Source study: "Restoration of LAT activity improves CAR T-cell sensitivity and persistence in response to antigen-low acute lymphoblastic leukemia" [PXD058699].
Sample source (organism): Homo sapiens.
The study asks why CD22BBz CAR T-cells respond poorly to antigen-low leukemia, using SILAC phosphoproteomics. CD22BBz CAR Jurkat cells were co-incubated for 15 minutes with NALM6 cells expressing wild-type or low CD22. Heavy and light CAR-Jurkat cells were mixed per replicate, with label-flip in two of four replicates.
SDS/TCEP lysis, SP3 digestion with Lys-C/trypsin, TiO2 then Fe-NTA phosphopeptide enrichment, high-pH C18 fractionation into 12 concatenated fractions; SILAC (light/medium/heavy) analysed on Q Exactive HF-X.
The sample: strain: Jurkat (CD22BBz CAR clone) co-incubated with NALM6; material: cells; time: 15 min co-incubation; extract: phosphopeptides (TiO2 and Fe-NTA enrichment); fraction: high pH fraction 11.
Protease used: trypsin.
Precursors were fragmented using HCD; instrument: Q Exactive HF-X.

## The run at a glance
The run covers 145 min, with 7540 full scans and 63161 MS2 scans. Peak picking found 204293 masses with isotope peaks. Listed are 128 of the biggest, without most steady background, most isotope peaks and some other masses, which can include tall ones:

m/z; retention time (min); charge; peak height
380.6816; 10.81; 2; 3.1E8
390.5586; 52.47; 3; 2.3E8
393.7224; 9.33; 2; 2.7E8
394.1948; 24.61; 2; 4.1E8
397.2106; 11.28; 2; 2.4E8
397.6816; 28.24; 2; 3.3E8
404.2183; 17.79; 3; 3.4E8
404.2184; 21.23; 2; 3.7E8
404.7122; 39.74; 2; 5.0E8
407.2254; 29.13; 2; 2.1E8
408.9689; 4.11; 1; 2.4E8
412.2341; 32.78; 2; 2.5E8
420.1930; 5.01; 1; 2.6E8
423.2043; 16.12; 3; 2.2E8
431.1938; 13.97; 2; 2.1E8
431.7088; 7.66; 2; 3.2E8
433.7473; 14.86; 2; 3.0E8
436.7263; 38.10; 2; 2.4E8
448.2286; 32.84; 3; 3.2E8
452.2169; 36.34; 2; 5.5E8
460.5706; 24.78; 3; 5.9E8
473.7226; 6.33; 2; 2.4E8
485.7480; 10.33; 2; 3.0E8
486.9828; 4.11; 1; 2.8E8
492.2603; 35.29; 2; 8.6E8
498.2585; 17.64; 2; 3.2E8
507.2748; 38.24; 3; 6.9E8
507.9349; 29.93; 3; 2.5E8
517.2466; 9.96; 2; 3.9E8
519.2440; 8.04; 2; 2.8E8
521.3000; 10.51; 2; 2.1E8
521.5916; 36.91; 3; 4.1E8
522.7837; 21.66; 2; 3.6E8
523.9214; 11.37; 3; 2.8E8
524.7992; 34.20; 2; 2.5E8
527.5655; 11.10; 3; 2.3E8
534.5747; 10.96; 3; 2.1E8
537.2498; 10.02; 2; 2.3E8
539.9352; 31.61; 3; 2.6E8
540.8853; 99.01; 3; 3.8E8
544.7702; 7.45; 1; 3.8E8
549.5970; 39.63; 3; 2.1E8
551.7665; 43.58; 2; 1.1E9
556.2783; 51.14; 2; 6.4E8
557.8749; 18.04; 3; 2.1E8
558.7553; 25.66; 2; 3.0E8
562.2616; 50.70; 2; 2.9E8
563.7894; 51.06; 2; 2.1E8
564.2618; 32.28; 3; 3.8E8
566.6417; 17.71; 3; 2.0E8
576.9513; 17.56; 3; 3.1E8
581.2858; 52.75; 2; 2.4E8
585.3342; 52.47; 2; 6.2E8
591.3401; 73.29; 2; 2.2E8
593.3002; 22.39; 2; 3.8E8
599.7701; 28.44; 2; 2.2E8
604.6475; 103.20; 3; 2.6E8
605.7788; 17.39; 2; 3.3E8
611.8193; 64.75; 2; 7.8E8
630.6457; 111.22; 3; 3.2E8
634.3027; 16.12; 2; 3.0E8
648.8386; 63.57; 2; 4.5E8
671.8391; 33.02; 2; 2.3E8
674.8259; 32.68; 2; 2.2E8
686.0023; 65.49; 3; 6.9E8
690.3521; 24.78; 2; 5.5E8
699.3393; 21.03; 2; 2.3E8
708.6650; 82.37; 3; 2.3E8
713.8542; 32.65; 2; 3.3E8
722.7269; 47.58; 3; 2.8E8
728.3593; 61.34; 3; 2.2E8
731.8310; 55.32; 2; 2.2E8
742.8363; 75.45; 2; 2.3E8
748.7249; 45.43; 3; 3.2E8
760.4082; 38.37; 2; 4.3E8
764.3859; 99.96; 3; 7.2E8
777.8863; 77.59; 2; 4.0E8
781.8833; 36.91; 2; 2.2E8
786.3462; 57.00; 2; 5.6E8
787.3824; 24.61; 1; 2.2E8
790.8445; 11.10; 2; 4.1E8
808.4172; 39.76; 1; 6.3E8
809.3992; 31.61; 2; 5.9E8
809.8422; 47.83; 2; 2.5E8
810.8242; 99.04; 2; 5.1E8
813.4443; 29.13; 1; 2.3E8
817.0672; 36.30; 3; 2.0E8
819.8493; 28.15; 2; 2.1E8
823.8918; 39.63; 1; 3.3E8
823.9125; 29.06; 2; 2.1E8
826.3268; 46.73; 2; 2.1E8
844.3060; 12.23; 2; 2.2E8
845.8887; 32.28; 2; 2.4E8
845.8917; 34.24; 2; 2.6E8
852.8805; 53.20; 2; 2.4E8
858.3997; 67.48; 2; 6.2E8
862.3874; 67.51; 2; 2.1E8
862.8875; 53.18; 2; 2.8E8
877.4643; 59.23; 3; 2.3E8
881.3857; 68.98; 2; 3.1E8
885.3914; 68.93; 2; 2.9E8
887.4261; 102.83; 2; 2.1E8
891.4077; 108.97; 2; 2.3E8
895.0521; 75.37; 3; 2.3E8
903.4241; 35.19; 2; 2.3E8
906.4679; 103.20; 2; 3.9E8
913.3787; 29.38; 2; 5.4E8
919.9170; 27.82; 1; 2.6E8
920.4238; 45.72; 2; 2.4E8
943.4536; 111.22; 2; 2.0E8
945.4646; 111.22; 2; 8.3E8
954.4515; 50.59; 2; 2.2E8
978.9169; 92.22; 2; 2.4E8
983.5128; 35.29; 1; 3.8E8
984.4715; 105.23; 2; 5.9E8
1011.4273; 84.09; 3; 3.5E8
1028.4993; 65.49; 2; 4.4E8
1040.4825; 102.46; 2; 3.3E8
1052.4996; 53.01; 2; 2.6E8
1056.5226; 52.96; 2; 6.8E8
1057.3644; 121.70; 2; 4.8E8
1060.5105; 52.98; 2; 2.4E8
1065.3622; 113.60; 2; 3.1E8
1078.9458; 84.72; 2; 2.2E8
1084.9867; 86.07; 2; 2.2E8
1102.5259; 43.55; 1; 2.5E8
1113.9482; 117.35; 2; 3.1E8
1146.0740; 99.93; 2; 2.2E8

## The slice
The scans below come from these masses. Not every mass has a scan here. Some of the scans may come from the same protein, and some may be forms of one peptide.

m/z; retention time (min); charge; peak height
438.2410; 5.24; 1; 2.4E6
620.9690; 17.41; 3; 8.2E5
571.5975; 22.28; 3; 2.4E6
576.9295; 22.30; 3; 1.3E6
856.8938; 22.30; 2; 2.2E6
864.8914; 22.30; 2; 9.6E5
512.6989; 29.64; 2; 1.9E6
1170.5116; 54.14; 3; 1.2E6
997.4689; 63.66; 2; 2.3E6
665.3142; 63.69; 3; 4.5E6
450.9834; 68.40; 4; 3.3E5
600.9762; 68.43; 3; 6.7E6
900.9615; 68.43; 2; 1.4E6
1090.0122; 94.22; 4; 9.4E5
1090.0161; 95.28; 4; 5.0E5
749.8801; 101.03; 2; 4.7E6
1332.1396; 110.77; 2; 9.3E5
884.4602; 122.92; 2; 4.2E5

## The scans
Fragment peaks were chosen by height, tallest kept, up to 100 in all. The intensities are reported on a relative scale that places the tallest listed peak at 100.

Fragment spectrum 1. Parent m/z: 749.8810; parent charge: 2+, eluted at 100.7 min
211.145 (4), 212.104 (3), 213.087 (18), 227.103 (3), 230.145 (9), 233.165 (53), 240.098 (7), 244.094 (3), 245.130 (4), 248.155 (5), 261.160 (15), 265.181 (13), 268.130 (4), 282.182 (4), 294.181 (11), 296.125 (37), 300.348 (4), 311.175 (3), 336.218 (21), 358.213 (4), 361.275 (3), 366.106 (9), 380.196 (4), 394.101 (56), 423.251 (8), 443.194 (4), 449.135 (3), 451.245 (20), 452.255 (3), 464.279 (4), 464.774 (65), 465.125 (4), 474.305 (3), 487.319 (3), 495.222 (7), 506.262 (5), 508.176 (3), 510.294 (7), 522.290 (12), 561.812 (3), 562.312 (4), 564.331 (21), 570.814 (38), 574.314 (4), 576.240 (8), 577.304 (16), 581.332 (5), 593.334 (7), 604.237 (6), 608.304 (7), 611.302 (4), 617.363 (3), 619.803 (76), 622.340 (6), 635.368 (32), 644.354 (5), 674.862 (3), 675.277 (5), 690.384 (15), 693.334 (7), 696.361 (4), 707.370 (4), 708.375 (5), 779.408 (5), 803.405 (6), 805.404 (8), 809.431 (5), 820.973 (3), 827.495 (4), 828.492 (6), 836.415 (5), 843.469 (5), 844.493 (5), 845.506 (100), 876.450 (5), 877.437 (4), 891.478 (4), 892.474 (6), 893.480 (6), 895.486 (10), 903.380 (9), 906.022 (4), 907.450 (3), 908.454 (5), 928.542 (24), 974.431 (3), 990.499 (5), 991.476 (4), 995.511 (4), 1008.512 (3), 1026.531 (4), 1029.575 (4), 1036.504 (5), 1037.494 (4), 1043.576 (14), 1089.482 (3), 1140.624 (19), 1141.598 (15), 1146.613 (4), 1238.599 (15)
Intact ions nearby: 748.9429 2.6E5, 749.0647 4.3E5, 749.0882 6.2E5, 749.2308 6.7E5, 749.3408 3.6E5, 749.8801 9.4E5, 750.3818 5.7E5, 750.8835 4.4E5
Labelled peaks:
211.145	internal-PL
213.087	internal-PD
233.165	a2
245.130	internal-FP
248.155	y2-NH3
261.160	b2
265.181	y2
282.182	internal-PLA
336.218	y3
358.213	b3
394.101	internal-PDT[Phospho]
451.245	y4
464.774	y9-H3PO4++
510.294	internal-PLALD
522.290	y10-H3PO4++
564.331	y5
570.814	y11-H3PO4++
581.332	internal-PLALDA
604.237	internal-PDT[Phospho]PL
617.363	y6-H2O
619.803	y11++
635.368	y6
644.354	y12-H3PO4++
675.277	internal-PDT[Phospho]PLA
693.334	y12++
827.495	y8-H2O
845.506	y8
928.542	y9-H3PO4
1008.512	y9-H2O
1043.576	y10-H3PO4
1140.624	y11-H3PO4
1238.599	y11
Interpretation: LFPDT[Phospho]PLALDANK[Label:2H(4)]
Estimated confidence: 99%

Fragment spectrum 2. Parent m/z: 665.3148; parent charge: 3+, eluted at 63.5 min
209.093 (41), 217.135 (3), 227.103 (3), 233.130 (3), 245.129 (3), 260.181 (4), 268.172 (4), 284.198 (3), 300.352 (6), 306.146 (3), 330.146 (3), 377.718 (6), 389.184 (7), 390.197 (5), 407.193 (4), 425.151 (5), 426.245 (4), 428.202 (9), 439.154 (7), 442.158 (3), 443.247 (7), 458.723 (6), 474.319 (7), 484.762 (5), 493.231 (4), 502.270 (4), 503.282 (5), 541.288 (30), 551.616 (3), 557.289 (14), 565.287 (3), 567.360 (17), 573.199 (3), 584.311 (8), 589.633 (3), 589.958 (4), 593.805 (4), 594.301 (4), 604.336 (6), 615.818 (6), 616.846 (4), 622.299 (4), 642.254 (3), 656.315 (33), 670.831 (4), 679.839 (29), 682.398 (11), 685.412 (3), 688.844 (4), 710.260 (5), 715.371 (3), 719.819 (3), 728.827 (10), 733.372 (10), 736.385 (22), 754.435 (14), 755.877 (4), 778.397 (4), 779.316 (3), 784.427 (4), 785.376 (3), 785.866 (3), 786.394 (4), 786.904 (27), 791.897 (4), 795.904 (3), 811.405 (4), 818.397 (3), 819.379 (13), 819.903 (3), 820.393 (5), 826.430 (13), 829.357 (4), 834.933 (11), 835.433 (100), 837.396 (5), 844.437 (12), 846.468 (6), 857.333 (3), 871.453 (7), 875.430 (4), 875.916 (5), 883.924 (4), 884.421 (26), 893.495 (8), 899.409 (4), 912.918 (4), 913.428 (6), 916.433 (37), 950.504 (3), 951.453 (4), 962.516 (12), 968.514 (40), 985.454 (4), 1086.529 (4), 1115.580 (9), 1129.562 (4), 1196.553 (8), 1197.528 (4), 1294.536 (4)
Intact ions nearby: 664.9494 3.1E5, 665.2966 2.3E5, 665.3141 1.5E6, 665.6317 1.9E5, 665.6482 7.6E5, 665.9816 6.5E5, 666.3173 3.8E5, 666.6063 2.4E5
Labelled peaks:
209.093	b2-H2O
227.103	b2
260.181	internal-R[Label:13C(6)]P
268.172	y2
306.146	b3-H2O
407.193	b4-H2O
428.202	y3
458.723	y7++
493.231	y8-H3PO4++
541.288	y4
622.299	y15+++
656.315	y5
679.839	y11-H3PO4++
682.398	b6-H2O
685.412	internal-PTIR[Label:13C(6)]PN
719.819	y11-H2O++
728.827	y11++
736.385	y12-H3PO4++
785.376	y12++
786.904	y13-H3PO4++
819.379	y6
835.433	y14-H3PO4++
875.916	y14-NH3++
884.421	y14++
893.495	b8-H2O
899.409	y7-NH3
916.433	y7
985.454	y8-H3PO4
1196.553	y10-H3PO4
1294.536	y10
Interpretation: EPPTIR[Label:13C(6)]PNS[Phospho]PYDLC[Carbamidomethyl]SR[Label:13C(6)]
Estimated confidence: 99%

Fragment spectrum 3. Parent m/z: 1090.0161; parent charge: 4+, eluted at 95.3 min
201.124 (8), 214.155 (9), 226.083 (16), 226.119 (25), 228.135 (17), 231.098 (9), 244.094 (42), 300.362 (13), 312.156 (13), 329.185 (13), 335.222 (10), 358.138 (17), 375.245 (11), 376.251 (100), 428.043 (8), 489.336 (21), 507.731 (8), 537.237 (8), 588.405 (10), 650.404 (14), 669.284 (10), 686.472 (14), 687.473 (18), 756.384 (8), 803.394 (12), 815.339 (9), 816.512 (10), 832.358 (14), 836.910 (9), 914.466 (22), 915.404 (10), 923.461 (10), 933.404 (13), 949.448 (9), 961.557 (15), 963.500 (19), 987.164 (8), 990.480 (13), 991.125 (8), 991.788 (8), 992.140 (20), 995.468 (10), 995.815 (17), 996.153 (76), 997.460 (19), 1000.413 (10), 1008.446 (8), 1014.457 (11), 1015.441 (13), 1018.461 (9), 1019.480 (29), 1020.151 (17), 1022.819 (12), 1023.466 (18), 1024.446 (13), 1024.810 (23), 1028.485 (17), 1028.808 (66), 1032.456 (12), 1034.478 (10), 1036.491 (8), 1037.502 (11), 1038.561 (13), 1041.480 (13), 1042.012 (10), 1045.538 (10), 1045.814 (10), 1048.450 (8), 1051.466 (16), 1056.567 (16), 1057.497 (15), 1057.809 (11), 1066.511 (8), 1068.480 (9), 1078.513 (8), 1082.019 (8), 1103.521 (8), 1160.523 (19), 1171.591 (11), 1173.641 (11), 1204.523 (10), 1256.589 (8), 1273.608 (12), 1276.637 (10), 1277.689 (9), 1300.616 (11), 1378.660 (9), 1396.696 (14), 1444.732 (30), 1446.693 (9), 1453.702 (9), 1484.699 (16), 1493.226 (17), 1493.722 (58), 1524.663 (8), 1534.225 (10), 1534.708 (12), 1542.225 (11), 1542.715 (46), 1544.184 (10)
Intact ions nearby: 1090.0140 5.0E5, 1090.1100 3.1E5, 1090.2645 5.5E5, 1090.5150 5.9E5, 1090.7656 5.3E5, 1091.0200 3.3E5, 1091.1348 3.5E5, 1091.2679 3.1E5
Labelled peaks:
226.083	b2-H2O
244.094	b2
312.156	internal-PVD
335.222	y3
358.138	b3
537.237	b5-NH3
669.284	b6
832.358	b7
933.404	b8
949.448	y8
1014.457	b9-H2O
1015.441	b9-NH3
1028.485	y17-NH3++
1028.808	y26+++
1032.456	b9
1066.511	y27+++
1078.513	y18-H3PO4++
1160.523	b10
1256.589	b11-NH3
1273.608	b11
1396.696	y24-H3PO4++
1493.722	y26-H3PO4++
1534.225	y26-NH3++
1542.715	y26++
Interpretation: NENPVDYTVQIPPSTTYAIT[Phospho]PMK[Label:2H(4)]R[Label:13C(6)]PMEEDGEEK[Label:2H(4)]S[Phospho]PSK[Label:2H(4)]
Estimated confidence: 70%

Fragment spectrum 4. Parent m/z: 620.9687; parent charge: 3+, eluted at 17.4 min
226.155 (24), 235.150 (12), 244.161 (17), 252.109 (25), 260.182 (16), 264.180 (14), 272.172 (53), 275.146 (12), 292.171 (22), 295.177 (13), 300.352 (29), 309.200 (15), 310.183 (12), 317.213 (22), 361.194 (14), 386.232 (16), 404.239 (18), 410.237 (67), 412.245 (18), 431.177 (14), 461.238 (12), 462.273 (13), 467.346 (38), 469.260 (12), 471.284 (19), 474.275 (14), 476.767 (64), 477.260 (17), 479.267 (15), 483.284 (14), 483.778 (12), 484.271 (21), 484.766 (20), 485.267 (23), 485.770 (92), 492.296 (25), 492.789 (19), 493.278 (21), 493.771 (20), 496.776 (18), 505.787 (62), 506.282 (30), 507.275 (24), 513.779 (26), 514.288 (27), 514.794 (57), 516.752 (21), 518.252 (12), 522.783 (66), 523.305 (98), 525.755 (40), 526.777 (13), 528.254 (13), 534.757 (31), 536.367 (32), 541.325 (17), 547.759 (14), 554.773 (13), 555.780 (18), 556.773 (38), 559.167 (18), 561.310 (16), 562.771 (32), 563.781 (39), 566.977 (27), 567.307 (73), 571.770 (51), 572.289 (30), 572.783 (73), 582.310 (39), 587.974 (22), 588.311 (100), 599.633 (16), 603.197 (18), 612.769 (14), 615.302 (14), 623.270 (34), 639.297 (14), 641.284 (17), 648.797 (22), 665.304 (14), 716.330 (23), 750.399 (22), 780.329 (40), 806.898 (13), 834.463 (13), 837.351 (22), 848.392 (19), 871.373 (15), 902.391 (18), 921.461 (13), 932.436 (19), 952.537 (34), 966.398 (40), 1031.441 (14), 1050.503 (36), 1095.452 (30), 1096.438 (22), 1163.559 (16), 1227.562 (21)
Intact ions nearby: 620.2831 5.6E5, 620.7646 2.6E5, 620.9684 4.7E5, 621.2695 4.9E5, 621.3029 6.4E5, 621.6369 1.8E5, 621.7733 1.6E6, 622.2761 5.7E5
Labelled peaks:
260.182	b2
467.346	y4
492.296	y9-H3PO4++
518.252	b4-H2O
536.367	y5-H3PO4
588.311	prec-H3PO4+++
599.633	prec-CH4SO+++
615.302	prec-NH3+++
648.797	b11-H3PO4++
665.304	b5
716.330	b6-CH4SO
780.329	b6
806.898	b14-H3PO4++
837.351	b7
966.398	b8
1031.441	b9-CH4SO
1095.452	b9
1163.559	b10-CH4SO
1227.562	b10
Interpretation: R[Label:13C(6)]PM[Oxidation]EEDGEEK[Label:2H(4)]S[Phospho]PSK[Label:2H(4)]K[Label:2H(4)]
Estimated confidence: 98%

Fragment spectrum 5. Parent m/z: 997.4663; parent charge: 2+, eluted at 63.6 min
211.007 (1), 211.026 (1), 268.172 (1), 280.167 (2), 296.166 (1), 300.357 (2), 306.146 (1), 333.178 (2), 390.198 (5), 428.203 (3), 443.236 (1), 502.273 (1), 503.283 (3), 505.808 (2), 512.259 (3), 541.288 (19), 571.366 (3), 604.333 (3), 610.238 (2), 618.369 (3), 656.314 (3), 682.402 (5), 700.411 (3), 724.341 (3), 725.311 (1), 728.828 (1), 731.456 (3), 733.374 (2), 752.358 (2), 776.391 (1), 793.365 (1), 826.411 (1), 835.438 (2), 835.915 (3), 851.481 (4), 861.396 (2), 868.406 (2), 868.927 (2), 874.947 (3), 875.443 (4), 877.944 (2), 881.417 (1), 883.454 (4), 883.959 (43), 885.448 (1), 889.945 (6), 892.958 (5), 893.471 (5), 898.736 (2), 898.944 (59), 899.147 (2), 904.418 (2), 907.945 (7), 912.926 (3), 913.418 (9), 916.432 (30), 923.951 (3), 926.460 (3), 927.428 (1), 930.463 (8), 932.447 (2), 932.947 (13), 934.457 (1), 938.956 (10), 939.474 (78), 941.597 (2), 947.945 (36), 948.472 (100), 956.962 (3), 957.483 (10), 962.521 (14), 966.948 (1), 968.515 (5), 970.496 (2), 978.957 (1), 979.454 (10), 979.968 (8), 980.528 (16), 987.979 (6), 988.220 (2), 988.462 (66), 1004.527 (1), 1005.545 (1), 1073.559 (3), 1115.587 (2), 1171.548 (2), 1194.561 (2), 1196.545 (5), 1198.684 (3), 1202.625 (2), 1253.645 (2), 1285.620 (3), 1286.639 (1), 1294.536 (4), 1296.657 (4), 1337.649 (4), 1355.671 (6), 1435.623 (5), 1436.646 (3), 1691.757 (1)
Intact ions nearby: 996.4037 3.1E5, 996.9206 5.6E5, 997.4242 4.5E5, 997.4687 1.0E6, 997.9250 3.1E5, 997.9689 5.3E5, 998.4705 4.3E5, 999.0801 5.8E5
The same neutral mass as scan 2, at another charge and at about the same time. Recurring here: that scan's y2, y3, y4, y5, y7, y10 and y11++.
Labelled peaks:
268.172	y2
306.146	b3-H2O
428.203	y3
541.288	y4
571.366	internal-PPTIR[Label:13C(6)]
656.314	y5
682.402	b6-H2O
700.411	b6
728.828	y11++
835.438	y14-H3PO4++
883.959	y15-H3PO4++
916.432	y7
932.947	y15++
948.472	prec-H3PO4++
980.528	b9-H3PO4
988.462	prec-H2O++
1196.545	y10-H3PO4
1294.536	y10
1355.671	b12-H3PO4
Interpretation: EPPTIR[Label:13C(6)]PNS[Phospho]PYDLC[Carbamidomethyl]SR[Label:13C(6)]
Estimated confidence: 99%

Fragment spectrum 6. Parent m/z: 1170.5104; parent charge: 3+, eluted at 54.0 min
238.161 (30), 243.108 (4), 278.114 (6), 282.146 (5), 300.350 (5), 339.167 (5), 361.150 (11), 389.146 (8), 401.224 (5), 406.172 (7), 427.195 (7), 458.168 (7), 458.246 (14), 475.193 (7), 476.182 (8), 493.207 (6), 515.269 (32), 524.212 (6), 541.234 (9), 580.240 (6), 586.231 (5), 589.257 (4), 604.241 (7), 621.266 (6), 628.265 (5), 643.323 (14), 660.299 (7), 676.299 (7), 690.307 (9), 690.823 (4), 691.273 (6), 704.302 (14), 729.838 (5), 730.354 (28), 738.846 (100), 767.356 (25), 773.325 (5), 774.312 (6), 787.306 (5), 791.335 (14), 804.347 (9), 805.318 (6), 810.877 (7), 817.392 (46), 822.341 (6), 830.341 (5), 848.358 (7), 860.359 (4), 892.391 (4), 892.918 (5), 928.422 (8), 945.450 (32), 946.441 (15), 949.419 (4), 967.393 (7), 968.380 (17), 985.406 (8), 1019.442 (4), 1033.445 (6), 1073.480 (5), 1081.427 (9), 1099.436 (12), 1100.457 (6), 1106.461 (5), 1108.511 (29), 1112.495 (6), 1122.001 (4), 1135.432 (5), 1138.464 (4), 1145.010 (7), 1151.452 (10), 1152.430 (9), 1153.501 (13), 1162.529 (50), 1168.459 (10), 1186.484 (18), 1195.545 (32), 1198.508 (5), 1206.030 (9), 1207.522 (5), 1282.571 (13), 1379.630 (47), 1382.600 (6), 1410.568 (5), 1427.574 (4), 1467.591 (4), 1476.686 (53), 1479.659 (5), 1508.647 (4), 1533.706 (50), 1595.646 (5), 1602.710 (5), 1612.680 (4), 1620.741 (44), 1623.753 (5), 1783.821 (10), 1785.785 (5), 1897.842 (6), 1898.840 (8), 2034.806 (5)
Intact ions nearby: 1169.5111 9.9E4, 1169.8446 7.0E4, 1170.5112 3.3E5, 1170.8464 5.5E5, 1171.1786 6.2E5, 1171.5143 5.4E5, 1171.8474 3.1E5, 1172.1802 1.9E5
Labelled peaks:
238.161	y2
243.108	b3
278.114	internal-NY
282.146	internal-PPS
339.167	internal-SGPP
389.146	b4-NH3
401.224	y3
406.172	b4
427.195	internal-PGSGQ
458.246	y4
475.193	b5-H2O
476.182	b5-NH3
493.207	b5
515.269	y5
541.234	internal-PGSGQN
604.241	b6-NH3
621.266	b6
643.323	y6
660.299	internal-PPSSYQ
690.307	y13++
691.273	b7-NH3
729.838	y14-H2O++
730.354	y7
738.846	y14++
767.356	y15++
805.318	b8-NH3
810.877	y16++
817.392	y8
822.341	b8
892.391	y17++
928.422	y9-NH3
945.450	y9
949.419	y18++
967.393	b9-H2O
968.380	b9-NH3
985.406	b9
1033.445	y20-NH3++
1081.427	b10-H2O
1099.436	b10
1108.511	y10
1153.501	y23-H2O++
1162.529	y23++
1168.459	b11-H2O
1186.484	b11
1195.545	y11
1206.030	y24++
1282.571	y12
1379.630	y13
1410.568	b14-NH3
1427.574	b14
1467.591	b15-NH3
1476.686	y14
1533.706	y15
1595.646	b16-NH3
1602.710	y16-H2O
1612.680	b16
1620.741	y16
1783.821	y17
1897.842	y18
1898.840	y18 iso1
Interpretation: QGGYSQSNYNSPGSGQNYSGPPSSYQSSQGGYGR[Label:13C(6)]
Estimated confidence: 99%

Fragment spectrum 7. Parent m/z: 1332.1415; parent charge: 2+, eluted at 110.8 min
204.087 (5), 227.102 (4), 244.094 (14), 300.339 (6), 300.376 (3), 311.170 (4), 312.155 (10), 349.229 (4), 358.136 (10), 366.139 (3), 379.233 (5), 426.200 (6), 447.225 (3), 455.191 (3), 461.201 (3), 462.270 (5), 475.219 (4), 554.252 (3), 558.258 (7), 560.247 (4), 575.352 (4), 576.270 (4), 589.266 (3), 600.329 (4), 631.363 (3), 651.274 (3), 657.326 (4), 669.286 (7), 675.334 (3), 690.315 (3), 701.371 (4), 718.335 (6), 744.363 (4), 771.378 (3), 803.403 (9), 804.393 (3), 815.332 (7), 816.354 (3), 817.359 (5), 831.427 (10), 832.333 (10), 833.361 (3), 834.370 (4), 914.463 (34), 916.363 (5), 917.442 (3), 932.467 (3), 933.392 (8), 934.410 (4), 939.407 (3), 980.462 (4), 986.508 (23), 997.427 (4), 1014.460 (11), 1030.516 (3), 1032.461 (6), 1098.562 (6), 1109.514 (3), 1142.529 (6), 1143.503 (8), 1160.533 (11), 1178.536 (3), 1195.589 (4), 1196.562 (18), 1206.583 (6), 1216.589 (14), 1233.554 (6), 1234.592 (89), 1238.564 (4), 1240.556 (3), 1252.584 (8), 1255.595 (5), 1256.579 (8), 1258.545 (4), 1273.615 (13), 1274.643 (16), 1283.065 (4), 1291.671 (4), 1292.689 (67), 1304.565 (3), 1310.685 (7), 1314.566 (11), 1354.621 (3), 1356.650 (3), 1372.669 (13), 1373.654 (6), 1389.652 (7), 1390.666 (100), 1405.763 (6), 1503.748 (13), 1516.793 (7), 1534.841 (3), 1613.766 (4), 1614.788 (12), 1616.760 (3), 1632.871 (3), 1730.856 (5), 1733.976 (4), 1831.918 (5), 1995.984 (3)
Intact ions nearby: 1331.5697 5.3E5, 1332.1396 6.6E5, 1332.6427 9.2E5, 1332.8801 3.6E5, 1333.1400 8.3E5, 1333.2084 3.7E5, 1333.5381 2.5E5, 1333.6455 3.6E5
Labelled peaks:
244.094	b2
311.170	internal-NPV
312.155	internal-PVD
358.136	b3
379.233	y3
426.200	internal-NPVD
455.191	b4
462.270	y4-H3PO4
475.219	internal-PVDY
554.252	b5
560.247	y4
575.352	y5-H3PO4
576.270	internal-PVDYT
651.274	b6-H2O
669.286	b6
675.334	internal-PVDYTV
744.363	y6
815.332	b7-NH3
832.333	b7
916.363	b8-NH3
933.392	b8
1014.460	b9-H2O
1032.461	b9
1098.562	y10-H3PO4
1109.514	y9
1142.529	b10-H2O
1143.503	b10-NH3
1160.533	b10
1178.536	y10-H2O
1196.562	y10
1255.595	b11-H2O
1256.579	b11-NH3
1273.615	b11
1292.689	y12-H3PO4
1372.669	y12-H2O
1373.654	y12-NH3
1390.666	y12
1405.763	y13-H3PO4
1503.748	y13
1613.766	y14-H2O
1614.788	y14-NH3
1632.871	y15-H3PO4
1730.856	y15
1733.976	y16-H3PO4
1831.918	y16
Interpretation: NENPVDYTVQIPPSTTYAIT[Phospho]PMK[Label:2H(4)]
Estimated confidence: 99%

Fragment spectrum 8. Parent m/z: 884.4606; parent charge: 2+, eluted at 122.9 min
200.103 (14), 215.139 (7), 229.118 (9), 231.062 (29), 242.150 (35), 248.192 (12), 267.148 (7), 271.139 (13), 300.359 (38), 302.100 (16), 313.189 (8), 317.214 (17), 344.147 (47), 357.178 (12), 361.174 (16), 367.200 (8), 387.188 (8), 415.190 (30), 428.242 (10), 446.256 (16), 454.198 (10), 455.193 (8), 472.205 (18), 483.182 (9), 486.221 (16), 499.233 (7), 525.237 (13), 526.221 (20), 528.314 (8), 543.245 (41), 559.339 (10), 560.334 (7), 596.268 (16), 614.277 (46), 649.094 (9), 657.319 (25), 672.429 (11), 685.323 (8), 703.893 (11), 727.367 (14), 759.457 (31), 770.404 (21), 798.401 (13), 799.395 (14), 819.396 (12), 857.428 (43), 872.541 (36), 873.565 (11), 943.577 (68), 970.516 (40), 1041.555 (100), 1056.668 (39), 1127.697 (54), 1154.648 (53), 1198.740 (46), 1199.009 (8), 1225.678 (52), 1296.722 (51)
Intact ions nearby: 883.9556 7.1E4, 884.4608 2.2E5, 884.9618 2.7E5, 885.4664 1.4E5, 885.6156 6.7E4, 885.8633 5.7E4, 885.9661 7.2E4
Labelled peaks:
200.103	internal-QA
229.118	internal-DL
231.062	b2
242.150	internal-LQ
248.192	y2
271.139	internal-QAA
313.189	internal-LQA
317.214	y3-H3PO4
344.147	b3
357.178	internal-DLQ
415.190	y3
446.256	y4-H3PO4
454.198	b4-H2O
472.205	b4
525.237	b5-H2O
526.221	b5-NH3
543.245	b5
559.339	y5-H3PO4
596.268	b6-H2O
614.277	b6
657.319	y5
672.429	y6-H3PO4
703.893	y13-H2O++
727.367	b7
759.457	y7-H3PO4
770.404	y6
798.401	b8
857.428	y7
872.541	y8-H3PO4
943.577	y9-H3PO4
970.516	y8
1041.555	y9
1056.668	y10-H3PO4
1127.697	y11-H3PO4
1154.648	y10
1198.740	y12-H3PO4
1225.678	y11
1296.722	y12
Interpretation: DDLQAAIALSLLES[Phospho]PK[Label:2H(4)]
Estimated confidence: 99%

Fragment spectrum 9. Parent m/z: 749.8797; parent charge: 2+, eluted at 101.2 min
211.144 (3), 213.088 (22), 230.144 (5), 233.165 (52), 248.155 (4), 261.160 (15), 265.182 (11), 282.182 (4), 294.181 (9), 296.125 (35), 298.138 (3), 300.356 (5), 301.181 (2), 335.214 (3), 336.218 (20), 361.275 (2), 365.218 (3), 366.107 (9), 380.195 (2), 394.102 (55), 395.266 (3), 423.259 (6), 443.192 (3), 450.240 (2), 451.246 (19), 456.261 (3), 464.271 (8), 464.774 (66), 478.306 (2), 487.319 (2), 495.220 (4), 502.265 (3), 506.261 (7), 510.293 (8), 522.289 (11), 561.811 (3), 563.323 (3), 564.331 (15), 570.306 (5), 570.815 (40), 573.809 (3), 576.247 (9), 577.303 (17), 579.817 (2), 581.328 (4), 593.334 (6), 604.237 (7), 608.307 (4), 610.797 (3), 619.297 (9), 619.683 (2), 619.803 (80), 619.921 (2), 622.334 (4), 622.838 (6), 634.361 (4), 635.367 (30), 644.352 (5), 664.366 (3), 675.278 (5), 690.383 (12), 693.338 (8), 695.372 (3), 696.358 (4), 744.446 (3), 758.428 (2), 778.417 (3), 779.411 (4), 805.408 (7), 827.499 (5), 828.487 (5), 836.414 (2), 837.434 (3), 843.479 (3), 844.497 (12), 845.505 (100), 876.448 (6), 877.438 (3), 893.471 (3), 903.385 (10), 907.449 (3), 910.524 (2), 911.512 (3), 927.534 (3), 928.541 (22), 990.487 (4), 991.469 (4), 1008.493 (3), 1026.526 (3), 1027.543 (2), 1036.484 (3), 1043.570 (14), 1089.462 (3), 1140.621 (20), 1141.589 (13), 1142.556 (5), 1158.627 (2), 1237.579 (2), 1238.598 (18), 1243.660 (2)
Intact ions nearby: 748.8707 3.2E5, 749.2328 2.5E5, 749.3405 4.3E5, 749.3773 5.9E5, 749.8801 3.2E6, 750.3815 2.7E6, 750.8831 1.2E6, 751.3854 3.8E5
Same precursor as scan 1 and at about the same time. Recurring here: scan 1's y3, y4, y5, y6, y8, y11, y11++ and y12++.
Labelled peaks:
211.144	internal-PL
213.088	internal-PD
233.165	a2
248.155	y2-NH3
261.160	b2
265.182	y2
282.182	internal-PLA
336.218	y3
394.102	internal-PDT[Phospho]
395.266	internal-PLAL
423.259	y8++
451.246	y4
464.774	y9-H3PO4++
510.293	internal-PLALD
522.289	y10-H3PO4++
564.331	y5
570.815	y11-H3PO4++
581.328	internal-PLALDA
604.237	internal-PDT[Phospho]PL
610.797	y11-H2O++
619.803	y11++
635.367	y6
644.352	y12-H3PO4++
675.278	internal-PDT[Phospho]PLA
693.338	y12++
827.499	y8-H2O
845.505	y8
928.541	y9-H3PO4
1026.526	y9
1043.570	y10-H3PO4
1140.621	y11-H3PO4
1238.598	y11
Interpretation: LFPDT[Phospho]PLALDANK[Label:2H(4)]
Estimated confidence: 99%

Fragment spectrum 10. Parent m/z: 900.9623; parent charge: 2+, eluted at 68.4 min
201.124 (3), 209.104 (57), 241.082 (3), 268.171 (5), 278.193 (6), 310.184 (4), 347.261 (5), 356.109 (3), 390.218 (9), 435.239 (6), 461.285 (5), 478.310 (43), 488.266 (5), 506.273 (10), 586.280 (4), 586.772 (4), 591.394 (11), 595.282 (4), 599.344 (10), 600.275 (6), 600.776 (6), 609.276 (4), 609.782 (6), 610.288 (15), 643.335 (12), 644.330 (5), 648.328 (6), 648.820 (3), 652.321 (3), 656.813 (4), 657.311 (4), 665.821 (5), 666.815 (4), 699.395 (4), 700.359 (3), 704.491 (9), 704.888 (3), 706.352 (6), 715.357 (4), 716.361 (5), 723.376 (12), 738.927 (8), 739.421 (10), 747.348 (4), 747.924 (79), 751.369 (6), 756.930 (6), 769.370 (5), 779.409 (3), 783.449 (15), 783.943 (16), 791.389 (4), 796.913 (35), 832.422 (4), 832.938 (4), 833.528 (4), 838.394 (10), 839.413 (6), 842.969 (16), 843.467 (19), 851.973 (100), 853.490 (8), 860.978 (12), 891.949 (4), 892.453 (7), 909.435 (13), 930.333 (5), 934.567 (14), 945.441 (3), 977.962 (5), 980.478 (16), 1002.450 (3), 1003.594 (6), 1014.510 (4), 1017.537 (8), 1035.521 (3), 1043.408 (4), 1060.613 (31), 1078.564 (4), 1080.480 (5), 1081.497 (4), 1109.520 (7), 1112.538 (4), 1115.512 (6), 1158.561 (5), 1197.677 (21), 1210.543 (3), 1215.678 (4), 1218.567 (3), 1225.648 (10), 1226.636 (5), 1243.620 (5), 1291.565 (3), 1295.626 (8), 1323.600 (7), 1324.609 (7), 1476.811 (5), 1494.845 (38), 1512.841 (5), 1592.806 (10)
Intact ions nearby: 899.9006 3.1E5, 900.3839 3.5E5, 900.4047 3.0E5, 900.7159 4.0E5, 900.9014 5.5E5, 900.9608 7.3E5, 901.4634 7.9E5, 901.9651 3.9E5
Labelled peaks:
201.124	internal-SL
209.104	b2
268.171	y2
435.239	internal-PSLH
461.285	y4-NH3
478.310	y4
488.266	b5-H2O
506.273	b5
591.394	y5
599.344	y11-H3PO4++
643.335	b6
648.328	y11++
699.395	y13-H3PO4++
700.359	b7
747.924	y14-H3PO4++
769.370	b8-H3PO4
783.449	y15-H3PO4++
796.913	y14++
832.422	y15++
833.528	y7
851.973	prec-H3PO4++
891.949	prec-H2O++
892.453	prec-NH3++
934.567	y8
1003.594	y9-H3PO4
1060.613	y10-H3PO4
1112.538	b11-H3PO4
1197.677	y11-H3PO4
1210.543	b11
1225.648	b12-H3PO4
1295.626	a12
1323.600	b12
1324.609	b12 iso1
1494.845	y14-H3PO4
1592.806	y14
Interpretation: HAPSLHGS[Phospho]TELLPLSR[Label:13C(6)]
Estimated confidence: 99%

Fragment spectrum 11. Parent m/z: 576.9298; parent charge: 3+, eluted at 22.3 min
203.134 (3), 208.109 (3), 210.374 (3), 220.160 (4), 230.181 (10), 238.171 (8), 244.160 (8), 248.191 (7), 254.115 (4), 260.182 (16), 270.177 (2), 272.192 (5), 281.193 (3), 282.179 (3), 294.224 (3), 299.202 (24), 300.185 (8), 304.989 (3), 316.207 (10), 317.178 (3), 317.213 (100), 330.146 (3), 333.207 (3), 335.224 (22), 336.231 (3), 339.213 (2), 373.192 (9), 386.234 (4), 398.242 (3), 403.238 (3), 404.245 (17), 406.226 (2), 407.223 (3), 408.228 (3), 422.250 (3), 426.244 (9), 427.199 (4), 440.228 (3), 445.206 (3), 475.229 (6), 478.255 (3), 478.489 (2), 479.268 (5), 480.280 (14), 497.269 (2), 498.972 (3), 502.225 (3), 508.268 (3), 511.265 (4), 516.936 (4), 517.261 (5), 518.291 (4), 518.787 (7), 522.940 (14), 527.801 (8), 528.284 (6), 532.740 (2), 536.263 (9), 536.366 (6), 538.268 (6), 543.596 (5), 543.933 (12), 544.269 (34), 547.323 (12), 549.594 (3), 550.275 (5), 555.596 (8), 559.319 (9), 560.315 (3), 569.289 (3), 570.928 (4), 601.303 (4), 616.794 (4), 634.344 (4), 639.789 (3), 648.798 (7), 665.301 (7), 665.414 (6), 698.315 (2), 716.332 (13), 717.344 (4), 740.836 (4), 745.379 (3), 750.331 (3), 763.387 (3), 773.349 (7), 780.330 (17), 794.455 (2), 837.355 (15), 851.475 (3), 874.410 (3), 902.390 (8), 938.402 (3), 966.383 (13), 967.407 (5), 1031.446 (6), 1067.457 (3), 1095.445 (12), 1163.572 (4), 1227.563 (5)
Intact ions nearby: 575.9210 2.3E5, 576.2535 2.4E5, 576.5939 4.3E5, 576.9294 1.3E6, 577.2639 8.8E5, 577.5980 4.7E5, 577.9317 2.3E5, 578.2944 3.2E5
Against scan 4, this peptide measures about 132.12 Da lighter. Recurring here: that scan's b2, b5, b6, b7, b8, b9 and b10. Shifted by that mass: that scan's y4 to 335.224 (y3 here).
Labelled peaks:
220.160	y2-H2O
238.171	y2
260.182	b2
317.213	y3-H2O
333.207	y6-H3PO4++
335.224	y3
373.192	y6-H2O++
404.245	y4-H3PO4
407.223	b3
426.244	y8-H3PO4++
475.229	y8++
502.225	y4
508.268	a4
532.740	y9++
536.263	b4
536.366	y5-H3PO4
544.269	prec-H3PO4+++
555.596	prec-CH4SO+++
570.928	prec-H2O+++
601.303	b5-CH4SO
634.344	y5
648.798	b11-H3PO4++
665.301	b5
665.414	y6-H3PO4
716.332	b6-CH4SO
740.836	b13-H3PO4++
745.379	y6-H2O
763.387	y6
773.349	b7-CH4SO
780.330	b6
794.455	y7-H3PO4
837.355	b7
851.475	y8-H3PO4
874.410	y7-H2O
938.402	a8
966.383	b8
1031.446	b9-CH4SO
1095.445	b9
1227.563	b10
Interpretation: R[Label:13C(6)]PM[Oxidation]EEDGEEK[Label:2H(4)]S[Phospho]PSK[Label:2H(4)]
Estimated confidence: 99%

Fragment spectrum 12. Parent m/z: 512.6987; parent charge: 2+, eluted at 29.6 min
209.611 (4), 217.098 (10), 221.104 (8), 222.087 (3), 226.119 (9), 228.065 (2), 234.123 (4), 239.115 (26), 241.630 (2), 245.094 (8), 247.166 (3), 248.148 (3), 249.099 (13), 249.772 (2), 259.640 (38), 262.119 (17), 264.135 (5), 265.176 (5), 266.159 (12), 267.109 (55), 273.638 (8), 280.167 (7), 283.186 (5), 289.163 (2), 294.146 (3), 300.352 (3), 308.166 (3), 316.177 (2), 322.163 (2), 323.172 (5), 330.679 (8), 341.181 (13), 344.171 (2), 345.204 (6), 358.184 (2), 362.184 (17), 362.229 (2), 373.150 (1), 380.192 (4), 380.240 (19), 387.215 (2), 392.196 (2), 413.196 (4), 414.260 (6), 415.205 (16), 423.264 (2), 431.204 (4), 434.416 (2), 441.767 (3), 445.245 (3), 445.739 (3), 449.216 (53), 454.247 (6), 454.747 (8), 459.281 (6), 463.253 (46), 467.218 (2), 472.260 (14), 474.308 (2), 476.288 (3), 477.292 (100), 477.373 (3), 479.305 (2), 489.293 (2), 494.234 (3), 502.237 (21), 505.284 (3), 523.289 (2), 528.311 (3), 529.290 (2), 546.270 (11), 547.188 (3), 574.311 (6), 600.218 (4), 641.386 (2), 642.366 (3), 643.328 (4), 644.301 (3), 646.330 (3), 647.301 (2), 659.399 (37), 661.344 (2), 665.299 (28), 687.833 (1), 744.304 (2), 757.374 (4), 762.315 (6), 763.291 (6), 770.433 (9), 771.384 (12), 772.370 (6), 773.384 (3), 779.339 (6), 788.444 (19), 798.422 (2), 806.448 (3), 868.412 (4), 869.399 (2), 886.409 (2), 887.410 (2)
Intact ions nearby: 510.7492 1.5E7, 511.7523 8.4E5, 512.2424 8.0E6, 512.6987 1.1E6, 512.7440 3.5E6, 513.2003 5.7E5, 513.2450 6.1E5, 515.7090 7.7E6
Labelled peaks:
234.123	a2
245.094	b2-NH3
262.119	b2
289.163	y3
358.184	y4-H3PO4
415.205	y5-H3PO4
502.237	y6-H3PO4
600.218	y6
665.299	y7-H3PO4
763.291	y7
779.339	y8-H3PO4
Interpretation: FNYSGS[Phospho]GGR
Estimated confidence: 45%
Not ruled out: FNYS[Phospho]GSGGR (prob. 15%)

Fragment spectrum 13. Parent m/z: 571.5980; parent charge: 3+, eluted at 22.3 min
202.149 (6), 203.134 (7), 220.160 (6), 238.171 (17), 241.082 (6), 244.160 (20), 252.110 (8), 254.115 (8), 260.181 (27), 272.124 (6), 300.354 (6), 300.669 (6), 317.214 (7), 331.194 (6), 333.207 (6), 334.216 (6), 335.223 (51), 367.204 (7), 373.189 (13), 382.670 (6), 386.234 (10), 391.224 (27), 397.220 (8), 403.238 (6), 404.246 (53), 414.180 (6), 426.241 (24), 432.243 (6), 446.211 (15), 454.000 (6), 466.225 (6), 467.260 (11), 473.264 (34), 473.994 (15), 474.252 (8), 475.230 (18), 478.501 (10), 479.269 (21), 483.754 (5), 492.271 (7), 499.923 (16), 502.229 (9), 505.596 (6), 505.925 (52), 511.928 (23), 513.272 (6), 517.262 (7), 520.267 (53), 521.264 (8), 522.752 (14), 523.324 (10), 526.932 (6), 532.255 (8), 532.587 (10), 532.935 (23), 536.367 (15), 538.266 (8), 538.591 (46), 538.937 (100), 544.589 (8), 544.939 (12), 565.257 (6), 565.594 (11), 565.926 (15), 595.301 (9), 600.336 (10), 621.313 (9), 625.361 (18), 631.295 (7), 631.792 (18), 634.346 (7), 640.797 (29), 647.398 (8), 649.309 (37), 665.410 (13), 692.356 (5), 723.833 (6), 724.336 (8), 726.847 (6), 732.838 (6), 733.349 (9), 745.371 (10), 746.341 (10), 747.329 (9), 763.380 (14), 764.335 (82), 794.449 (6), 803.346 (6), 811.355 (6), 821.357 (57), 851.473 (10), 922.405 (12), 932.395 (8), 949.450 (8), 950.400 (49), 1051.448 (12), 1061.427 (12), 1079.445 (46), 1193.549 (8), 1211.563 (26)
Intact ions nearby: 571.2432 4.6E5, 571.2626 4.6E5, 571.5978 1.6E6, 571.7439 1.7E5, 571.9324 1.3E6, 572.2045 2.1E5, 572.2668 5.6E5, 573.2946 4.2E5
Against scan 11, this peptide measures about 16.00 Da lighter. Shared peaks include that scan's b2, y2, y3, y4, y5, y6 and y8++. Shifted by that mass: that scan's b3 to 391.224, b4 to 520.267, b5 to 649.309, b6 to 764.335, b7 to 821.357.
Labelled peaks:
220.160	y2-H2O
238.171	y2
260.181	b2
317.214	y3-H2O
333.207	y6-H3PO4++
335.223	y3
373.189	y6-H2O++
382.670	b6++
391.224	b3
404.246	y4-H3PO4
426.241	y8-H3PO4++
466.225	y8-H2O++
475.230	y8++
483.754	y9-H3PO4++
492.271	a4
502.229	y4
520.267	b4
536.367	y5-H3PO4
538.937	prec-H3PO4+++
565.594	prec-H2O+++
565.926	prec-NH3+++
621.313	a5
631.295	b5-H2O
634.346	y5
640.797	b11-H3PO4++
649.309	b5
665.410	y6-H3PO4
726.847	y13-H3PO4++
732.838	b13-H3PO4++
745.371	y6-H2O
763.380	y6
764.335	b6
794.449	y7-H3PO4
803.346	b7-H2O
821.357	b7
851.473	y8-H3PO4
922.405	a8
932.395	b8-H2O
949.450	y8
950.400	b8
1051.448	a9
1061.427	b9-H2O
1079.445	b9
1193.549	b10-H2O
1211.563	b10
Interpretation: R[Label:13C(6)]PMEEDGEEK[Label:2H(4)]S[Phospho]PSK[Label:2H(4)]
Estimated confidence: 99%

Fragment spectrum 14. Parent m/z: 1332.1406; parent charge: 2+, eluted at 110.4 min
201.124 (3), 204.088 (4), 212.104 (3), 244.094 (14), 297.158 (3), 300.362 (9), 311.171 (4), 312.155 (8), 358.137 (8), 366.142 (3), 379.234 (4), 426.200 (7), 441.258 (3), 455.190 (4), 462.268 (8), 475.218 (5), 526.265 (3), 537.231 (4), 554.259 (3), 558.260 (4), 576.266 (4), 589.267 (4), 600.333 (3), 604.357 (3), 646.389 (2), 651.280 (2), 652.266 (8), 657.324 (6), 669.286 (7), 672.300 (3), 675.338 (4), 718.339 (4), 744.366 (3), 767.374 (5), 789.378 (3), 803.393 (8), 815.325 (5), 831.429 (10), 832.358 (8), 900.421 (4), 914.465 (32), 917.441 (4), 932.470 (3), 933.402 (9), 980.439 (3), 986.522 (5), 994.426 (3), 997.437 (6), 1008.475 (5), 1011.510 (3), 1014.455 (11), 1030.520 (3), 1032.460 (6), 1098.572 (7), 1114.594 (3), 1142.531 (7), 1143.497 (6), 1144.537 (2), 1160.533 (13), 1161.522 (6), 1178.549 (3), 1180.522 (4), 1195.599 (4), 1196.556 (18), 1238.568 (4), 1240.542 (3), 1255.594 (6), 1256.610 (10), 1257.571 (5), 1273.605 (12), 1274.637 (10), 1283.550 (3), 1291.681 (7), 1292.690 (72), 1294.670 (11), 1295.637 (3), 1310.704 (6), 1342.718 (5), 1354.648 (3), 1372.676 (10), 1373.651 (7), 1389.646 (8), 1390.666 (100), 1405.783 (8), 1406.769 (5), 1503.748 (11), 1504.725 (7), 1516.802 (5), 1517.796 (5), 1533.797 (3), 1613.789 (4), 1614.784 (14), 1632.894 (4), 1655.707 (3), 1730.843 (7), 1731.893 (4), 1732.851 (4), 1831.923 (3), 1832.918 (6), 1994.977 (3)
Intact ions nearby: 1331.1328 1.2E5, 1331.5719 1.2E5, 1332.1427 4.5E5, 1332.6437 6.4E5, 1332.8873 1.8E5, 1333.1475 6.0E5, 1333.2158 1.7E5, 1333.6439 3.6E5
Same precursor as scan 7 and at about the same time. Shared peaks include scan 7's b11, y3, y6, y10, y12, y13, y15 and y16.
Labelled peaks:
201.124	internal-TV
212.104	internal-NP
244.094	b2
311.171	internal-NPV
312.155	internal-PVD
358.137	b3
366.142	internal-AIT[Phospho]
379.234	y3
426.200	internal-NPVD
455.190	b4
462.268	y4-H3PO4
475.218	internal-PVDY
526.265	a5
537.231	b5-NH3
554.259	b5
576.266	internal-PVDYT
646.389	y6-H3PO4
651.280	b6-H2O
652.266	b6-NH3
669.286	b6
675.338	internal-PVDYTV
744.366	y6
815.325	b7-NH3
832.358	b7
933.402	b8
1008.475	y8
1014.455	b9-H2O
1032.460	b9
1098.572	y10-H3PO4
1142.531	b10-H2O
1143.497	b10-NH3
1160.533	b10
1178.549	y10-H2O
1196.556	y10
1255.594	b11-H2O
1273.605	b11
1292.690	y12-H3PO4
1372.676	y12-H2O
1373.651	y12-NH3
1390.666	y12
1405.783	y13-H3PO4
1503.748	y13
1613.789	y14-H2O
1614.784	y14-NH3
1632.894	y15-H3PO4
1730.843	y15
1831.923	y16
1832.918	y16 iso1
1994.977	y17
Interpretation: NENPVDYTVQIPPSTTYAIT[Phospho]PMK[Label:2H(4)]
Estimated confidence: 99%

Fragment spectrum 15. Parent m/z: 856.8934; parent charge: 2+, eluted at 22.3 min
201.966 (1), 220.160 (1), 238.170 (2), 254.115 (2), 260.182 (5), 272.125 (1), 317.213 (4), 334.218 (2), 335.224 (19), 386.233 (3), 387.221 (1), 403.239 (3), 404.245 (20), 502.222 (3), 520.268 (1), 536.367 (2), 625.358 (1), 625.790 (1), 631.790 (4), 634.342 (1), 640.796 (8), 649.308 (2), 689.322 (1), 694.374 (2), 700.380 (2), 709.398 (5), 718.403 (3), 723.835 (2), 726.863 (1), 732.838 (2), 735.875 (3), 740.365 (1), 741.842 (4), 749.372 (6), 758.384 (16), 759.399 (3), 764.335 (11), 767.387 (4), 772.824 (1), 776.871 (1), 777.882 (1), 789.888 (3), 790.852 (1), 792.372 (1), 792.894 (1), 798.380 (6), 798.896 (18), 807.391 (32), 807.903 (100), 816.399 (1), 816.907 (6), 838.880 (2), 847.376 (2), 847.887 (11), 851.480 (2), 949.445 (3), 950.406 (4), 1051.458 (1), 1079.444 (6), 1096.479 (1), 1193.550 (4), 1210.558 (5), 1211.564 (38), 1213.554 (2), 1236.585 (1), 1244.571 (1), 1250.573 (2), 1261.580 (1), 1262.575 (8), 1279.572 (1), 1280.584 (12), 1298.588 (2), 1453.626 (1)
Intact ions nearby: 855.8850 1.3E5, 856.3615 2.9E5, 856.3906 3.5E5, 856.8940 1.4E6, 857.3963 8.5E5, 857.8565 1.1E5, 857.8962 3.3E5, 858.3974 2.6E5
The same neutral mass as scan 13, at another charge and at about the same time. The peaks in common include scan 13's b8, b9, b10, y2, y3, y4, y5 and y8.
Labelled peaks:
220.160	y2-H2O
238.170	y2
260.182	b2
317.213	y3-H2O
335.224	y3
404.245	y4-H3PO4
502.222	y4
520.268	b4
536.367	y5-H3PO4
634.342	y5
640.796	b11-H3PO4++
649.308	b5
689.322	b12-H3PO4++
732.838	b13-H3PO4++
764.335	b6
772.824	b13-H2O++
807.903	prec-H3PO4++
847.887	prec-H2O++
851.480	y8-H3PO4
949.445	y8
950.406	b8
1079.444	b9
1193.550	b10-H2O
1211.564	b10
1280.584	b11-H3PO4
Interpretation: R[Label:13C(6)]PMEEDGEEK[Label:2H(4)]S[Phospho]PSK[Label:2H(4)]
Estimated confidence: 99%

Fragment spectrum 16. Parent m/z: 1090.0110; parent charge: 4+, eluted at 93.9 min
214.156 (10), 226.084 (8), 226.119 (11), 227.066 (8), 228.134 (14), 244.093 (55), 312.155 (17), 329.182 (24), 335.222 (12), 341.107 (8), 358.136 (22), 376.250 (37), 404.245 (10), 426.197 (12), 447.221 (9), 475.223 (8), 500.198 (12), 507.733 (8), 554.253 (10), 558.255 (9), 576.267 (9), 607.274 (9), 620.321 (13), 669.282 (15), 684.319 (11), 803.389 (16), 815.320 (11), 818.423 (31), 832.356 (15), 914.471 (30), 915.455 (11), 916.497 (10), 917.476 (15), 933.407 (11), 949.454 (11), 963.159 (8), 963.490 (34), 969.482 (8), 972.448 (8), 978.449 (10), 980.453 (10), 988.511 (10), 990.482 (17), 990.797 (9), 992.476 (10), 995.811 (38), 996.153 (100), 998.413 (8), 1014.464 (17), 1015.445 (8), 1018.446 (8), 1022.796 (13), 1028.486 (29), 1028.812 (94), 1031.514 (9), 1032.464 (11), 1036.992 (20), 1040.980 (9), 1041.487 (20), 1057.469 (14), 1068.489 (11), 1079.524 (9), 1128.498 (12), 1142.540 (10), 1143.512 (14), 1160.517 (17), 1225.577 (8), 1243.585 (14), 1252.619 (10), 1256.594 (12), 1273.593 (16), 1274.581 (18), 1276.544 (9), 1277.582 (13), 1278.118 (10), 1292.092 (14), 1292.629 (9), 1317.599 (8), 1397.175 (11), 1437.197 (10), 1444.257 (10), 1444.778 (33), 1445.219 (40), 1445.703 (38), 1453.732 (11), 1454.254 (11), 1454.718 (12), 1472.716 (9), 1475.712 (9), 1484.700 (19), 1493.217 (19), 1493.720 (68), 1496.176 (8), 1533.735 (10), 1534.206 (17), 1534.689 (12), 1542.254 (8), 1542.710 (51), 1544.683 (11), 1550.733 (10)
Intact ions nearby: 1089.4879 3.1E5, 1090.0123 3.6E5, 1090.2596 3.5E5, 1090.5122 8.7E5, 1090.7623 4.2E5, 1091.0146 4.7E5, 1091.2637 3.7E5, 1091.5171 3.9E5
Labelled peaks:
226.084	b2-H2O
227.066	b2-NH3
244.093	b2
312.155	internal-PVD
329.182	internal-TVQ
335.222	y3
341.107	b3-NH3
358.136	b3
404.245	y4-H3PO4
426.197	internal-NPVD
475.223	y8++
554.253	b5
576.267	internal-PVDYT
669.282	b6
815.320	b7-NH3
832.356	b7
933.407	b8
949.454	y8
1014.464	b9-H2O
1015.445	b9-NH3
1028.486	y17-NH3++
1028.812	y26+++
1032.464	b9
1036.992	y17++
1143.512	b10-NH3
1160.517	b10
1256.594	b11-NH3
1273.593	b11
1292.092	y21-H2O++
1445.219	y25-H3PO4++
1493.720	y26-H3PO4++
1533.735	y26-H2O++
1534.206	y26-NH3++
1542.710	y26++
Interpretation: NENPVDYTVQIPPSTTYAIT[Phospho]PMK[Label:2H(4)]R[Label:13C(6)]PMEEDGEEK[Label:2H(4)]S[Phospho]PSK[Label:2H(4)]
Estimated confidence: 40%
Not ruled out: NENPVDYTVQIPPSTTY[Phospho]AITPMK[Label:2H(4)]R[Label:13C(6)]PMEEDGEEK[Label:2H(4)]S[Phospho]PSK[Label:2H(4)] (prob. 15%); NENPVDYTVQIPPS[Phospho]TTYAITPMK[Label:2H(4)]R[Label:13C(6)]PMEEDGEEK[Label:2H(4)]S[Phospho]PSK[Label:2H(4)] (prob. 15%); NENPVDYTVQIPPSTT[Phospho]YAITPMK[Label:2H(4)]R[Label:13C(6)]PMEEDGEEK[Label:2H(4)]S[Phospho]PSK[Label:2H(4)] (prob. 10%)

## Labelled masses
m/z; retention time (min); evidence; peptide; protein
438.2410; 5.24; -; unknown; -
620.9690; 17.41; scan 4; R[Label:13C(6)]PM[Oxidation]EEDGEEK[Label:2H(4)]S[Phospho]PSK[Label:2H(4)]K[Label:2H(4)]; ILF3
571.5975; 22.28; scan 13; R[Label:13C(6)]PMEEDGEEK[Label:2H(4)]S[Phospho]PSK[Label:2H(4)]; ILF3
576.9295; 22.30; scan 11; R[Label:13C(6)]PM[Oxidation]EEDGEEK[Label:2H(4)]S[Phospho]PSK[Label:2H(4)]; ILF3
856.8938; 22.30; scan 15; R[Label:13C(6)]PMEEDGEEK[Label:2H(4)]S[Phospho]PSK[Label:2H(4)]; ILF3
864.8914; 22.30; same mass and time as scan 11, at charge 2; R[Label:13C(6)]PM[Oxidation]EEDGEEK[Label:2H(4)]S[Phospho]PSK[Label:2H(4)]; ILF3
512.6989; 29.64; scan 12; FNYSGS[Phospho]GGR (only a guess); ILF3, if the peptide is right
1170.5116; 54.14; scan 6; QGGYSQSNYNSPGSGQNYSGPPSSYQSSQGGYGR[Label:13C(6)]; ILF3
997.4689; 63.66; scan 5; EPPTIR[Label:13C(6)]PNS[Phospho]PYDLC[Carbamidomethyl]SR[Label:13C(6)]; USP28
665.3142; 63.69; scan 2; EPPTIR[Label:13C(6)]PNS[Phospho]PYDLC[Carbamidomethyl]SR[Label:13C(6)]; USP28
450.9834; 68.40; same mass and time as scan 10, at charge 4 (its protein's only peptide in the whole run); HAPSLHGS[Phospho]TELLPLSR[Label:13C(6)]; RABEP2 (rests on one peptide)
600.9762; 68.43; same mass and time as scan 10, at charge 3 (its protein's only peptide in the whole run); HAPSLHGS[Phospho]TELLPLSR[Label:13C(6)]; RABEP2 (rests on one peptide)
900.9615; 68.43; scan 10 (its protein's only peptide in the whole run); HAPSLHGS[Phospho]TELLPLSR[Label:13C(6)]; RABEP2 (rests on one peptide)
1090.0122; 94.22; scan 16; NENPVDYTVQIPPSTTYAIT[Phospho]PMK[Label:2H(4)]R[Label:13C(6)]PMEEDGEEK[Label:2H(4)]S[Phospho]PSK[Label:2H(4)] (only a guess); ILF3, if the peptide is right
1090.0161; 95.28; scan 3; NENPVDYTVQIPPSTTYAIT[Phospho]PMK[Label:2H(4)]R[Label:13C(6)]PMEEDGEEK[Label:2H(4)]S[Phospho]PSK[Label:2H(4)] (uncertain); ILF3, if the peptide is right
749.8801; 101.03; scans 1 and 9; LFPDT[Phospho]PLALDANK[Label:2H(4)]; ILF3
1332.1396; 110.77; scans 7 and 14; NENPVDYTVQIPPSTTYAIT[Phospho]PMK[Label:2H(4)]; ILF3
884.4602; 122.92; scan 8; DDLQAAIALSLLES[Phospho]PK[Label:2H(4)]; USP28

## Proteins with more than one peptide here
- Scans 1, 4, 6, 7, 9, 11, 13, 14 and 15: 5 peptides of Interleukin enhancer-binding factor 3 (ILF3, Q12906). These scans cover residues 349-386, 588-600 and 850-883 of its 894 residues. Scans 3, 12 and 16 may belong here too.
- Scans 2, 5 and 8: 2 peptides of Ubiquitin carboxyl-terminal hydrolase 28 (USP28, Q96RU2). These scans cover residues 100-115 and 1045-1060 of its 1077 residues.